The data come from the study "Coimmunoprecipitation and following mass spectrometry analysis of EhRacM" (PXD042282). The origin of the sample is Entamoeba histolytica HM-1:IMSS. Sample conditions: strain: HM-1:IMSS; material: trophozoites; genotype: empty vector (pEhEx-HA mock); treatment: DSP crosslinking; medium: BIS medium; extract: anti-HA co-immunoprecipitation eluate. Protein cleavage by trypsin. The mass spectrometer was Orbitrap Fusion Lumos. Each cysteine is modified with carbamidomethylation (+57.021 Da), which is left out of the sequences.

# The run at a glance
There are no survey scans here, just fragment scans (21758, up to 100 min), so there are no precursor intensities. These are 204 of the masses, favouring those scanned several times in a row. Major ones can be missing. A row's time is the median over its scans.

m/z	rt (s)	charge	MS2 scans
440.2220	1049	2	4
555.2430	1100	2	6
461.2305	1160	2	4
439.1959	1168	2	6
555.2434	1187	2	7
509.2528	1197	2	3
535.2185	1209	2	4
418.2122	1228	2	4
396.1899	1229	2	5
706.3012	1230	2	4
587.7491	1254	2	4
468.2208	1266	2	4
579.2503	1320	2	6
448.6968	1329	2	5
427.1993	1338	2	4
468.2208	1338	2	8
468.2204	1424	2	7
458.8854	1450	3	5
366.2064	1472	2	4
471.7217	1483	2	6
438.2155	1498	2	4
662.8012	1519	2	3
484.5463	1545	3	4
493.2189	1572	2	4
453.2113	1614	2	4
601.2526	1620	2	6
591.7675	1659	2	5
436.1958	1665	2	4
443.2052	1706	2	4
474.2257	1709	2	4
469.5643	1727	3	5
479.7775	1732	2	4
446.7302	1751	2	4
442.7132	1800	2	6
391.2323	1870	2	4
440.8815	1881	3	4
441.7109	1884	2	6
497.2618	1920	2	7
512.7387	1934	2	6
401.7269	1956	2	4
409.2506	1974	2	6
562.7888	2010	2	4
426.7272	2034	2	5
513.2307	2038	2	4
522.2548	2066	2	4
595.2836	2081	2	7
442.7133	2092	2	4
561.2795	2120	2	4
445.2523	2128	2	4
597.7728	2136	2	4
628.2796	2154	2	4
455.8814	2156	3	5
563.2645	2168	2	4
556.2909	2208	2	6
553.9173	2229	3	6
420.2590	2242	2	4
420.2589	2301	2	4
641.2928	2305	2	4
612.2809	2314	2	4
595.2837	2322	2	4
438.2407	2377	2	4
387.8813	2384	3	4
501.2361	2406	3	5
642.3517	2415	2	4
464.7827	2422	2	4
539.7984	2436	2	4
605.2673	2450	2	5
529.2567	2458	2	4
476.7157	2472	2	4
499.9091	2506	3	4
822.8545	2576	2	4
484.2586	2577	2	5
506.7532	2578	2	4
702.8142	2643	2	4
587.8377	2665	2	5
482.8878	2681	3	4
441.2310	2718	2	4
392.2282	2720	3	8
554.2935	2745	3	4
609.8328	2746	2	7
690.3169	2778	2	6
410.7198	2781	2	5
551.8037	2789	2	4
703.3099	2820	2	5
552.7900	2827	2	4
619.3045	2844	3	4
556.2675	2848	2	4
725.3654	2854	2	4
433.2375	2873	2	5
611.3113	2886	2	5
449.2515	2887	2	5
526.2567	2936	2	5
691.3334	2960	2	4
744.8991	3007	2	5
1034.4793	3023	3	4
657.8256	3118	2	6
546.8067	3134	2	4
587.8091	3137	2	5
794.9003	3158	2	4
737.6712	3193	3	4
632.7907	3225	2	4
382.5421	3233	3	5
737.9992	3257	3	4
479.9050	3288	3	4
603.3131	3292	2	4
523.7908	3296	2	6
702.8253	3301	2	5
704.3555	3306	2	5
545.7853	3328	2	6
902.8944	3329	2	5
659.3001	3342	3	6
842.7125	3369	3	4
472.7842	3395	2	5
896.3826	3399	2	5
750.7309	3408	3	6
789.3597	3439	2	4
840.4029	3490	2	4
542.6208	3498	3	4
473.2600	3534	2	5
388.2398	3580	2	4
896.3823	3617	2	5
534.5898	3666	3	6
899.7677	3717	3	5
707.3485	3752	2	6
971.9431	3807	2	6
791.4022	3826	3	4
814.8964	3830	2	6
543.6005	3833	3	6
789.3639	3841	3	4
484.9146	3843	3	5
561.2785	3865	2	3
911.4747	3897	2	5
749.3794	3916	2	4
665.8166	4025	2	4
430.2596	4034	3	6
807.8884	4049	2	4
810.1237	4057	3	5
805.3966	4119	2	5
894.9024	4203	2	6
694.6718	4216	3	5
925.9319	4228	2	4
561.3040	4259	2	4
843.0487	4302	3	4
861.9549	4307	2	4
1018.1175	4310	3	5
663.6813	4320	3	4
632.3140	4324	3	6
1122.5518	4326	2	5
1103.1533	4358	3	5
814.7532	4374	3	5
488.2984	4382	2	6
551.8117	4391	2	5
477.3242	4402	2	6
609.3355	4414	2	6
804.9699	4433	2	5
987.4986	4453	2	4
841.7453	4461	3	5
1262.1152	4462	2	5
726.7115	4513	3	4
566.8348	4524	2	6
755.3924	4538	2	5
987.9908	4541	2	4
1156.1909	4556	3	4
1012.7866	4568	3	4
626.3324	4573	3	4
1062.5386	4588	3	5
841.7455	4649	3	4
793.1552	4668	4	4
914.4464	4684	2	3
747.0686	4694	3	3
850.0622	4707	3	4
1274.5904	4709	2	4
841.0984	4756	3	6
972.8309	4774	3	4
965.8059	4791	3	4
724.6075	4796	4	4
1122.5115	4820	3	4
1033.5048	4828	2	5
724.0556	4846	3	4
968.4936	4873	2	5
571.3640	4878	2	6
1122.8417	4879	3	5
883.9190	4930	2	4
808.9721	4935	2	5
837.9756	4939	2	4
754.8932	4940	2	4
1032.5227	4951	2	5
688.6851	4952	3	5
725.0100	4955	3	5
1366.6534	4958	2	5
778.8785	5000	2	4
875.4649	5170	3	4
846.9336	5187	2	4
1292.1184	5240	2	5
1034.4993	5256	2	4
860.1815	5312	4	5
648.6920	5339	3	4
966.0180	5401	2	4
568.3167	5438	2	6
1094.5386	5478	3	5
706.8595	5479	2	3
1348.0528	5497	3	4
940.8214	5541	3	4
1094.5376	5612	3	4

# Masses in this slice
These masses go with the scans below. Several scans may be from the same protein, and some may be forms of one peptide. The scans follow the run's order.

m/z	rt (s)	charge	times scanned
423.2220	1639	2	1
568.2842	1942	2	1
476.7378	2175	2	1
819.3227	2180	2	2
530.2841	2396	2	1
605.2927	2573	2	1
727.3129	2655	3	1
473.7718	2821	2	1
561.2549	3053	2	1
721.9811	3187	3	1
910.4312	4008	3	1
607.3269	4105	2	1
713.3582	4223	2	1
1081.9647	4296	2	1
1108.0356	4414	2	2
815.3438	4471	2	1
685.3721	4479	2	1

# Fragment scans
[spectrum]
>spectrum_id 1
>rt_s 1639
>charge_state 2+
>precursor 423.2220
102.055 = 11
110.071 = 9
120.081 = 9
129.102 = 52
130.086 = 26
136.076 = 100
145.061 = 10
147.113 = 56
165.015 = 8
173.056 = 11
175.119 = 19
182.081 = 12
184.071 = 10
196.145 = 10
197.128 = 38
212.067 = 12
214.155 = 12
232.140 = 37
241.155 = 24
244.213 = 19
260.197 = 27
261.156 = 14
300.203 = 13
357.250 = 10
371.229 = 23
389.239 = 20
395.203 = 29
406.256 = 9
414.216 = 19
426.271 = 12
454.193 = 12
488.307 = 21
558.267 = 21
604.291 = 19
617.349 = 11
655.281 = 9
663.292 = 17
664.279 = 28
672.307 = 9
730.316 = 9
Ranked matches:
1. NNEVELK 0.95
Source protein: Cysteine proteinase 1 (CP1, Q01957)
Annotated peaks: y1 147.113; y1-H2O 129.102; y2 260.197; y1-NH3 130.086; y3-H2O 371.229; y4 488.307; y3 389.239; precursor-H2O++ 414.216; b2-NH3 212.067; y5 617.349; Imm-E 102.055

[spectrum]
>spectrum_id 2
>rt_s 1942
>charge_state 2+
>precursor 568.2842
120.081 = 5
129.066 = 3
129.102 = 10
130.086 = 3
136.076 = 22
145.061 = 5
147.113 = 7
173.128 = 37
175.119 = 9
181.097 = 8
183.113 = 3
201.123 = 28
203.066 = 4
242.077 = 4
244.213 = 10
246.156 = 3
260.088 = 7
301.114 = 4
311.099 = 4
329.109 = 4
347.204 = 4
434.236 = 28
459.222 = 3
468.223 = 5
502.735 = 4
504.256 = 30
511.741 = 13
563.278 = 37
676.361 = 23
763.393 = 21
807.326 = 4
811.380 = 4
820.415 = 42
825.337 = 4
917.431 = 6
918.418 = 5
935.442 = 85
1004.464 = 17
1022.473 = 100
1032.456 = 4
Ranked matches:
1. ISDGNSSTINK 0.65
Annotated peaks: y10 1022.473; y9 935.442; y8 820.415; a2 173.128; b2 201.123; y7 763.393; y10-H2O 1004.464; y10++ 511.741; y1-H2O 129.102; internal-SDG 260.088; y1 147.113; y9-H2O 917.431; y9-NH3 918.418; y9++ 468.223; y10-H2O++ 502.735; internal-SDG-H2O 242.077; internal-SD 203.066; b2-H2O 183.113; y9-H2O++ 459.222; y1-NH3 130.086

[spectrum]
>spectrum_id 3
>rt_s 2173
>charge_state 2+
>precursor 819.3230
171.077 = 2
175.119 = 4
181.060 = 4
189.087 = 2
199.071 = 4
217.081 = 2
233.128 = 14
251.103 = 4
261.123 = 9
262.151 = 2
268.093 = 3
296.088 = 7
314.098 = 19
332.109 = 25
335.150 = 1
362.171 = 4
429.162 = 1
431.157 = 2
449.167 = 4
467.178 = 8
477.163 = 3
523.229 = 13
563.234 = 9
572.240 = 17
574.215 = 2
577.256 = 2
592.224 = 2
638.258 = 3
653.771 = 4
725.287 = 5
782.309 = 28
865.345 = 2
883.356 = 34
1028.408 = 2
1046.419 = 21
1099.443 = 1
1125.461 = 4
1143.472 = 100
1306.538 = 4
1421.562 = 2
Ranked matches:
1. ESDYPYTGSDSTCR 0.99
Source protein: Cysteine proteinase 1 (CP1, Q01957)
Annotated peaks: y10 1143.472; y8 883.356; y7 782.309; b3 332.109; y9 1046.419; b3-H2O 314.098; y10++ 572.240; internal-YP-CO 233.128; y4 523.229; internal-YP 261.123; y10-H2O++ 563.234; y6 725.287; y10-H2O 1125.461; y11 1306.538; b2-H2O 199.071; y11++ 653.771; y1 175.119; internal-PYT 362.171; y5 638.258; b4-H2O 477.163; y12 1421.562; b2 217.081; y9-H2O 1028.408; y8-H2O 865.345; a2 189.087; b5 592.224; b5-H2O 574.215; y2 335.150

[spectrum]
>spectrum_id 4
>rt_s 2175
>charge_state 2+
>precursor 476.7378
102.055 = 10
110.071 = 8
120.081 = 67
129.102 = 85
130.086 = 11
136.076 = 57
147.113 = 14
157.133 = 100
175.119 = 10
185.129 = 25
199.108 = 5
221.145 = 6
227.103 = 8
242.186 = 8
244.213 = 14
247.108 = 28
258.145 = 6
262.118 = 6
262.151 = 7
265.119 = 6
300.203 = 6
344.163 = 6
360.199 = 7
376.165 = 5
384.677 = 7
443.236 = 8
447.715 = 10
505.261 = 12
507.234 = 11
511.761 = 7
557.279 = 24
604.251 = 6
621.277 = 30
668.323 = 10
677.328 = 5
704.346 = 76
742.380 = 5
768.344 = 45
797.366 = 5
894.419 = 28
Ranked matches:
1. AIFNM(ox)NAR 0.99
Source protein: Cysteine proteinase 1 (CP1, Q01957)
Annotated peaks: a2 157.133; y6-CH4SO 704.346; Imm-F 120.081; y6 768.344; y5 621.277; b2 185.129; y5-CH4SO 557.279; y4 507.234; y1 175.119; y4-CH4SO 443.236; y3 360.199; y6++ 384.677; y5-NH3 604.251; y6-NH3++ 376.165
Further peaks fit a co-eluting peptide: EYLKPEYTQEK (3+), giving y1 147.113; y4 505.261; y5 668.323; y6 797.366; y7 894.419

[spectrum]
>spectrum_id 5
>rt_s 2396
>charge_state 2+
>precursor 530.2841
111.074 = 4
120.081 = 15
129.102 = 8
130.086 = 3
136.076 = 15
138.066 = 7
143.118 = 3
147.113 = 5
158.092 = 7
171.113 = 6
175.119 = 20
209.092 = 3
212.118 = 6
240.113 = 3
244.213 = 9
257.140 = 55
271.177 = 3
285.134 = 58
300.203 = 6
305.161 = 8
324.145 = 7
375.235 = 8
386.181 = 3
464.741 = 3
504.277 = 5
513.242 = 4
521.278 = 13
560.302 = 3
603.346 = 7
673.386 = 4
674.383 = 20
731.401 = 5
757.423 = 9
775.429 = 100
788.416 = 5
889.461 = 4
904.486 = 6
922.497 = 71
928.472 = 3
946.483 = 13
Ranked matches:
1. HFTAVESLR 0.99
Source protein: Cysteine proteinase 1 (CP1, Q01957)
Annotated peaks: y7 775.429; y8 922.497; b2 285.134; a2 257.140; y6 674.383; y1 175.119; Imm-F 120.081; precursor-H2O++ 521.278; y7-H2O 757.423; y3 375.235; y5 603.346; y1-NH3 158.092; internal-AV 171.113; y8-H2O 904.486; y4 504.277; internal-AV-CO 143.118; y2-NH3 271.177; b3 386.181

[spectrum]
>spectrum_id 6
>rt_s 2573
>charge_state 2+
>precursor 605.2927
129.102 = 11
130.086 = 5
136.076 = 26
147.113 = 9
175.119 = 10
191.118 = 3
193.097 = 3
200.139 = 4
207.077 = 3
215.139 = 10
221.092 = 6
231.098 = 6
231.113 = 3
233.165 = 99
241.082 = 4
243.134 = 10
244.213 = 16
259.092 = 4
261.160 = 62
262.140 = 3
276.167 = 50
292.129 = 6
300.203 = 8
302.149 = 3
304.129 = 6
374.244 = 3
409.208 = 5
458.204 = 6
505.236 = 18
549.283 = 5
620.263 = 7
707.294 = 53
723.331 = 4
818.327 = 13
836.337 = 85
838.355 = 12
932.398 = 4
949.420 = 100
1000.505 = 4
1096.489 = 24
Ranked matches:
1. IFIESDNDTR 0.99
Source protein: uridine/cytidine kinase (EHI_051730, C4LY69)
Annotated peaks: y8 949.420; a2 233.165; y7 836.337; b2 261.160; y6 707.294; y2 276.167; y9 1096.489; y4 505.236; y7-H2O 818.327; internal-IE-CO 215.139; y1 175.119; internal-IE 243.134; y5 620.263; y8-NH3 932.398; b3 374.244

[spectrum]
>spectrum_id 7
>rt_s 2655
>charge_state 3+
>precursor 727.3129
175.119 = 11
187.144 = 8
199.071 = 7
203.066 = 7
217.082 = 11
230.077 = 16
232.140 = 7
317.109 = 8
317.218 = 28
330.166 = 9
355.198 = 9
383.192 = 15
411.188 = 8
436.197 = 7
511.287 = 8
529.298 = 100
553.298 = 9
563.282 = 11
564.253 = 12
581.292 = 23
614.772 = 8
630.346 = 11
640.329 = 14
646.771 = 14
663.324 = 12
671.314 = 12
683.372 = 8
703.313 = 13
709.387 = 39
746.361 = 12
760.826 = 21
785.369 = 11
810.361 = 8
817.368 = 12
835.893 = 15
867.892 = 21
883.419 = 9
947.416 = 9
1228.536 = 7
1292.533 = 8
Ranked matches:
1. GGDSETLDLSEEHM(ox)VQCTR 0.99
Source protein: Cysteine proteinase 1 (CP1, Q01957)
Annotated peaks: y14++ 867.892; y12++ 760.826; b3 230.077; y14-CH4SO++ 835.893; y10++ 646.771; y11++ 703.313; y4 564.253; y6-CH4SO 746.361; y13++ 817.368; y5 663.324; y11-CH4SO++ 671.314; y13-CH4SO++ 785.369; y1 175.119; internal-TLD 330.166; y7 947.416; y7-CH4SO 883.419; y6 810.361; y10 1292.533; y10-CH4SO++ 614.772; b4 317.109; y3 436.197; y10-CH4SO 1228.536

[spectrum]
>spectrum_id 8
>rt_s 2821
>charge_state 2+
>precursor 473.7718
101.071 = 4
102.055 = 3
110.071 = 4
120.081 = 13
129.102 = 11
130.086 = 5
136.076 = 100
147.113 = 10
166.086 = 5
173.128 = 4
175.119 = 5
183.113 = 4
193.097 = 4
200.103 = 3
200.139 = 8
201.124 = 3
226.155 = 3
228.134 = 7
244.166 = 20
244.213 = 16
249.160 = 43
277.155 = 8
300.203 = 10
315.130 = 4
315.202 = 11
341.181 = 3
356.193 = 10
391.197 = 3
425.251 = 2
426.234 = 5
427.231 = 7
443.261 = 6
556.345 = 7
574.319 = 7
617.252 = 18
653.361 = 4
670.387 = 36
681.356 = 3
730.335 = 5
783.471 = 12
Ranked matches:
1. YLNIQAPK 0.99
Source protein: Cysteine proteinase 1 (CP1, Q01957)
Annotated peaks: Imm-Y 136.076; a2 249.160; y6 670.387; y2 244.166; y7 783.471; y1-H2O 129.102; y3 315.202; y1 147.113; internal-NIQ 356.193; internal-LN-CO 200.139; b2 277.155; internal-NIQA 427.231; internal-LN 228.134; y5 556.345; y4 443.261; y1-NH3 130.086; y4-NH3 426.234; Imm-Q 101.071; y6-NH3 653.361; b3 391.197; y2-H2O 226.155; internal-QA 200.103; y4-H2O 425.251

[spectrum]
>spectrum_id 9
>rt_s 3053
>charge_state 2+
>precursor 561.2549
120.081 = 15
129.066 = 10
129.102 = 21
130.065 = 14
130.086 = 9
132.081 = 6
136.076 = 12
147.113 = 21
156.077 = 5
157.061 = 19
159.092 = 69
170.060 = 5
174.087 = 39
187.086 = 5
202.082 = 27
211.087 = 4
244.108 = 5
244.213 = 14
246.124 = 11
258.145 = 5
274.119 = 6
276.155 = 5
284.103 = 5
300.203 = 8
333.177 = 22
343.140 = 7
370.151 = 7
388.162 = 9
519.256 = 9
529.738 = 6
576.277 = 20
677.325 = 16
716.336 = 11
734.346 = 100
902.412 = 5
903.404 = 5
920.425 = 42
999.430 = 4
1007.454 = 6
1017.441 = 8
Ranked matches:
1. NSWGTGWGEK 0.99
Source protein: Cysteine proteinase 1 (CP1, Q01957)
Annotated peaks: y7 734.346; Imm-W 159.092; y8 920.425; a2 174.087; b2 202.082; y3 333.177; y1-H2O 129.102; y1 147.113; y5 576.277; y6 677.325; y7-H2O 716.336; internal-SW-CO 246.124; b3 388.162; y4 519.256; y1-NH3 130.086; b3-H2O 370.151; internal-SW 274.119; y9 1007.454; y8-NH3 903.404; y2 276.155; y2-H2O 258.145; internal-WG 244.108; y8-H2O 902.412

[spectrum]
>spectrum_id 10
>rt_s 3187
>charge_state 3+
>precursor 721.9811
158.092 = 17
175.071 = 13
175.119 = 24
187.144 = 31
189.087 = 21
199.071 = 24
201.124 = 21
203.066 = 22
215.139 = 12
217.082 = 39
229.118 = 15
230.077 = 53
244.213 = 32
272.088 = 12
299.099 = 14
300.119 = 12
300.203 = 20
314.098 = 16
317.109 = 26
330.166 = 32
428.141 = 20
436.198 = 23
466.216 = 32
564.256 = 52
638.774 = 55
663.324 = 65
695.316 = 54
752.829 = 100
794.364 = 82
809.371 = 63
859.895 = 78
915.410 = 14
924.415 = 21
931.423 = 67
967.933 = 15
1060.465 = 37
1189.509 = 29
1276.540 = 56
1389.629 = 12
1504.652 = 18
Relative to scan 7, the neutral mass is about 16.00 Da lighter. The peaks in common include that scan's b3, b4, y1, y3, y4 and y5. Moved by the same mass, divided by the ion's charge: scan 7's y6 to 794.364, y7 to 931.423, y10 to 1276.540, y10++ to 638.774, y11++ to 695.316.
Ranked matches:
1. GGDSETLDLSEEHMVQCTR 0.99
Source protein: Cysteine proteinase 1 (CP1, Q01957)
Annotated peaks: y12++ 752.829; y6 794.364; y14++ 859.895; y7 931.423; y5 663.324; y13++ 809.371; y10 1276.540; y10++ 638.774; y11++ 695.316; b3 230.077; y4 564.256; internal-SE 217.082; y8 1060.465; internal-TLD 330.166; y7++ 466.216; internal-TL-CO 187.144; y9 1189.509; b4 317.109; y1 175.119; internal-SE-H2O 199.071; y3 436.198; internal-DS 203.066; y15++ 924.415; internal-LS 201.124; internal-SE-CO 189.087; b5-H2O 428.141; y12 1504.652; y1-NH3 158.092; internal-LD 229.118; y16++ 967.933; y15-H2O++ 915.410; b4-H2O 299.099; internal-DS-CO 175.071; y11 1389.629; internal-TL 215.139

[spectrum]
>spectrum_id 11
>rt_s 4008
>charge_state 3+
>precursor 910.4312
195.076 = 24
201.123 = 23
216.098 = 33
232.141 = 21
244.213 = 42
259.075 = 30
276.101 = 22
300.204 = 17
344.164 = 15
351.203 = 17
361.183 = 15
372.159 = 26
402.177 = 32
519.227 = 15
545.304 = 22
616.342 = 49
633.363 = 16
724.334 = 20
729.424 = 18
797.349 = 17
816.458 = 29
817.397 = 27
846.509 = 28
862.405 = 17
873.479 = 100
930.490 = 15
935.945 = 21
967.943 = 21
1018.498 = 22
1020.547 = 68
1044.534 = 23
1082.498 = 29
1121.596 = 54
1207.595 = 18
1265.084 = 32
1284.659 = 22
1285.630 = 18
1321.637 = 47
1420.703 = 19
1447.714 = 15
Ranked matches:
1. VTPIRDQGNCGSCYTFGSIAALEGR 0.90
Source protein: Cysteine proteinase 1 (CP1, Q01957)
Annotated peaks: y9 873.479; y10 1020.547; y11 1121.596; y6 616.342; y23++ 1265.084; y8 816.458; b2 201.123; y5 545.304; y12 1284.659; y2 232.141; y7 729.424; y3 361.183

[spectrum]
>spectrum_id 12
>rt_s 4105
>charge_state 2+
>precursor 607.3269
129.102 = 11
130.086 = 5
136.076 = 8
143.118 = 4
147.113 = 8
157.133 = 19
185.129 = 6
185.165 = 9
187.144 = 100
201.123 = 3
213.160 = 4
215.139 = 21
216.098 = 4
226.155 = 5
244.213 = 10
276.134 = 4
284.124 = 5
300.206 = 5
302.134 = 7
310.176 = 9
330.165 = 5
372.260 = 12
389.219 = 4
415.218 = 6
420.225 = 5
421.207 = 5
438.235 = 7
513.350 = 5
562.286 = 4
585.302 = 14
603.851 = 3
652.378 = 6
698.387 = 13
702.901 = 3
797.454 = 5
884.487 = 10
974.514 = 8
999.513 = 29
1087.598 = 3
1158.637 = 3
Ranked matches:
1. TLDSVLFQYK 0.99
Source protein: uridine/cytidine kinase (EHI_051730, C4LY69)
Annotated peaks: a2 187.144; y8 999.513; b2 215.139; y4 585.302; y5 698.387; y1-H2O 129.102; y7 884.487; y2 310.176; internal-VL-CO 185.165; Imm-Y 136.076; y1 147.113; internal-DSV 302.134; y3 438.235; internal-LDSV 415.218; internal-DSV-H2O 284.124; y3-NH3 421.207; y3-H2O 420.225; y6 797.454; y1-NH3 130.086; b3 330.165; internal-LFQ 389.219; internal-FQ 276.134; internal-VL 213.160
Further peaks fit a co-eluting peptide: ALNTLFALSSEAEVPKK (3+), giving b2 185.129; y3 372.260; y9 974.514; y10 1087.598; y11 1158.637

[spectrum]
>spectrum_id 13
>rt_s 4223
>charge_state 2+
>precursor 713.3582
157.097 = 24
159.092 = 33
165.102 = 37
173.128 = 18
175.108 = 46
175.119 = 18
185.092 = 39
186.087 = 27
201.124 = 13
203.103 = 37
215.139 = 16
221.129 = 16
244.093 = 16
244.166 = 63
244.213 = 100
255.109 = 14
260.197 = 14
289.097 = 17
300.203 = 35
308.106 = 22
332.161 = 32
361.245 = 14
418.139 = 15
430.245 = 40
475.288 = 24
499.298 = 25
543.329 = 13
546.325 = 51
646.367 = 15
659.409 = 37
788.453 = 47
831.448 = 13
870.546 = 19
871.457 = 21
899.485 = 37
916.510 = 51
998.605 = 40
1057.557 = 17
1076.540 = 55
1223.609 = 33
Ranked matches:
1. TTFCQEIANTLK 0.99
Source protein: uridine/cytidine kinase (EHI_051730, C4LY69)
Annotated peaks: y9 1076.540; y5 546.325; y8 916.510; y7 788.453; a2 175.108; b2-H2O 185.092; b2 203.103; y6 659.409; y8-NH3 899.485; y10 1223.609; b3-H2O 332.161; y4 475.288; internal-FC 308.106; internal-CQ 289.097; internal-TL 215.139; internal-CQE 418.139; y3 361.245; y2 260.197
Further peaks fit a co-eluting peptide: GGANEGATLIIWPK (2+), giving b3 186.087; y2 244.166; y3 430.245; y4 543.329; y7 870.546; y9 998.605

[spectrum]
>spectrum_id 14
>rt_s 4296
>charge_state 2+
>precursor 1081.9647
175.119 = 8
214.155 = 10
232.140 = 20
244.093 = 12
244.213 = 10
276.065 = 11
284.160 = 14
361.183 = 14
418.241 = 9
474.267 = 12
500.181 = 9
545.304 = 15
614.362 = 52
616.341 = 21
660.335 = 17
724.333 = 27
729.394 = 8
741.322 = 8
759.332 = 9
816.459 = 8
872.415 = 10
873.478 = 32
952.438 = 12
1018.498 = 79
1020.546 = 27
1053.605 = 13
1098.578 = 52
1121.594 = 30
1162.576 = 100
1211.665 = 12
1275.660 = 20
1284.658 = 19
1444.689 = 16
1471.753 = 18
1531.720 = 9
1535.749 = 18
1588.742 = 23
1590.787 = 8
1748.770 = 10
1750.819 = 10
Compared with scan 11, this peptide measures about 566.36 Da lighter. The peaks in common include scan 11's y3, y5, y6, y8, y9, y10, y11 and y12.
Ranked matches:
1. DQGNCGSCYTFGSIAALEGR 0.99
Source protein: Cysteine proteinase 1 (CP1, Q01957)
Annotated peaks: y9 873.478; y11 1121.594; y10 1020.546; y15 1588.742; y6 616.341; y2 232.140; y12 1284.658; y13 1444.689; y5 545.304; y3 361.183; y4 474.267; b2 244.093; y16 1748.770; y14 1531.720; y1 175.119; y8 816.459

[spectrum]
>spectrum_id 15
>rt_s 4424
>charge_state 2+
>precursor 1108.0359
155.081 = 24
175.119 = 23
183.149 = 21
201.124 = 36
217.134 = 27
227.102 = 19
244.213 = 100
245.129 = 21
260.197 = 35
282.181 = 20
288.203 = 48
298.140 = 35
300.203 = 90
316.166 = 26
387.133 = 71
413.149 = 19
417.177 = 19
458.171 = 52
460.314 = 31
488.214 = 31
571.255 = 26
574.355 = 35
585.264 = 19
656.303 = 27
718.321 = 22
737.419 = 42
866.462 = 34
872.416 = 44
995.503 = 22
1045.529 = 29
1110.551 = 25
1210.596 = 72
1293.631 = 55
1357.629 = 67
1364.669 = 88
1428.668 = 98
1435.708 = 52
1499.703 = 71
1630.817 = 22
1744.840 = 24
Ranked matches:
1. LSVDGPFAAM(ox)TNEEYNSLLK 0.99
Source protein: Cysteine proteinase 1 (CP1, Q01957)
Annotated peaks: y12 1428.668; y12-CH4SO 1364.669; y10 1210.596; y13 1499.703; y11 1357.629; y11-CH4SO 1293.631; y13-CH4SO 1435.708; y15++ 872.416; y6 737.419; b2 201.124; y2 260.197; y5 574.355; y7 866.462; y4 460.314; internal-PFA 316.166; y8 995.503; b3-H2O 282.181; internal-DGPF 417.177

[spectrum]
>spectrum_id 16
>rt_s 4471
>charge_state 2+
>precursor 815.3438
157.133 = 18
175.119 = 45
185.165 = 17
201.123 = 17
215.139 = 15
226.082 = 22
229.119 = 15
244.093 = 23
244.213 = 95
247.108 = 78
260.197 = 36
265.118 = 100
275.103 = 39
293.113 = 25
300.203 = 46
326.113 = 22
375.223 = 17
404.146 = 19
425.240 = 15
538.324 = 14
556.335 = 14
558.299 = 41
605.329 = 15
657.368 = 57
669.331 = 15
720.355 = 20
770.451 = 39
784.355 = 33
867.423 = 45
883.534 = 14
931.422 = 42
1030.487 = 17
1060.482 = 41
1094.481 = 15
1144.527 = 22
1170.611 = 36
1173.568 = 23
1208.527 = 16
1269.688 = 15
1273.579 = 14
Ranked matches:
1. EYENYFDM(ox)FDLK 0.99
Source protein: uridine/cytidine kinase (EHI_051730, C4LY69)
Annotated peaks: a2 265.118; y7-CH4SO 867.423; y7 931.422; b2-H2O 275.103; y2 260.197; y6 784.355; b2 293.113; y9-CH4SO 1144.527; y6-CH4SO 720.355; b3-H2O 404.146; y8-CH4SO 1030.487; y3 375.223; y9 1208.527; y5-CH4SO 605.329; y5 669.331; y8 1094.481; y10-CH4SO 1273.579
Further peaks fit a co-eluting peptide: FTVEHGNFQIVGDDLLVTNPAR (3+), giving y1 175.119; y5 558.299; y6 657.368; y7 770.451; y8 883.534; b9 1060.482; y11 1170.611; b10 1173.568; y12 1269.688

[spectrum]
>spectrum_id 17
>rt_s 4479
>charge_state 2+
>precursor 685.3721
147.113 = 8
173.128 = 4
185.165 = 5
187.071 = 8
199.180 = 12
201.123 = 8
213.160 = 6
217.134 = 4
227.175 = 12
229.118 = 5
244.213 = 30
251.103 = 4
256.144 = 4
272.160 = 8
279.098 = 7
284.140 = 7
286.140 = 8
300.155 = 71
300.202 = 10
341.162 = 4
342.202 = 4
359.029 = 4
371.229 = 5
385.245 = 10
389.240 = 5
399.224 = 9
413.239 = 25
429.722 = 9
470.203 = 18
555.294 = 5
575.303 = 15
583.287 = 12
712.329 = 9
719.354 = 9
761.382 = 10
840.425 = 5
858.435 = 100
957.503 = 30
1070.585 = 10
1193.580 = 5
Ranked matches:
1. ADIIVPWGEIEK 0.99
Source protein: uridine/cytidine kinase (EHI_051730, C4LY69)
Annotated peaks: y7 858.435; b3 300.155; y8 957.503; b4 413.239; internal-PWGE 470.203; y5 575.303; internal-II-CO 199.180; internal-II 227.175; internal-PWGEI 583.287; y6 761.382; y9 1070.585; a4 385.245; internal-PWGEIE 712.329; y7++ 429.722; y1 147.113; internal-DI-CO 201.123; a3 272.160; b2 187.071; internal-PW 284.140; internal-IV 213.160; internal-IV-CO 185.165; y7-H2O 840.425; y3 389.240; y3-H2O 371.229; internal-DI 229.118; internal-DII 342.202; internal-PWG 341.162; internal-PW-CO 256.144

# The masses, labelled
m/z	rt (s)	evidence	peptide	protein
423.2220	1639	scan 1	NNEVELK	CP1
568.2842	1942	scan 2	ISDGNSSTINK (uncertain)	-
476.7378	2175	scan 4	AIFNM(ox)NAR	CP1
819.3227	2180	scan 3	ESDYPYTGSDSTCR	CP1
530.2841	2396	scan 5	HFTAVESLR	CP1
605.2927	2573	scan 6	IFIESDNDTR	uridine/cytidine kinase (C4LY69)
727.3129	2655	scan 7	GGDSETLDLSEEHM(ox)VQCTR	CP1
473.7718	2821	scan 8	YLNIQAPK	CP1
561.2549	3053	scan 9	NSWGTGWGEK	CP1
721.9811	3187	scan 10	GGDSETLDLSEEHMVQCTR	CP1
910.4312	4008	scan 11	VTPIRDQGNCGSCYTFGSIAALEGR	CP1
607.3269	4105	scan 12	TLDSVLFQYK	uridine/cytidine kinase (C4LY69)
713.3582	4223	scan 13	TTFCQEIANTLK	uridine/cytidine kinase (C4LY69)
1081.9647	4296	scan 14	DQGNCGSCYTFGSIAALEGR	CP1
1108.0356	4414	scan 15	LSVDGPFAAM(ox)TNEEYNSLLK	CP1
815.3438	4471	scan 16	EYENYFDM(ox)FDLK	uridine/cytidine kinase (C4LY69)
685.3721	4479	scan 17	ADIIVPWGEIEK	uridine/cytidine kinase (C4LY69)

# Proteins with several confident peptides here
- Scans 1, 3, 4, 5, 7, 8, 9, 10, 11, 14 and 15: 10 peptides of Cysteine proteinase 1 (CP1, Q01957). These scans cover residues 26-34, 37-44, 57-76, 89-96, 106-130, 136-154, 181-194, 212-218 and 279-288 of its 315 residues.
- Scans 6, 12, 13, 16 and 17: 5 peptides of uridine/cytidine kinase (EHI_051730, C4LY69). These scans cover residues 29-40, 131-152, 167-176 and 194-205 of its 393 residues.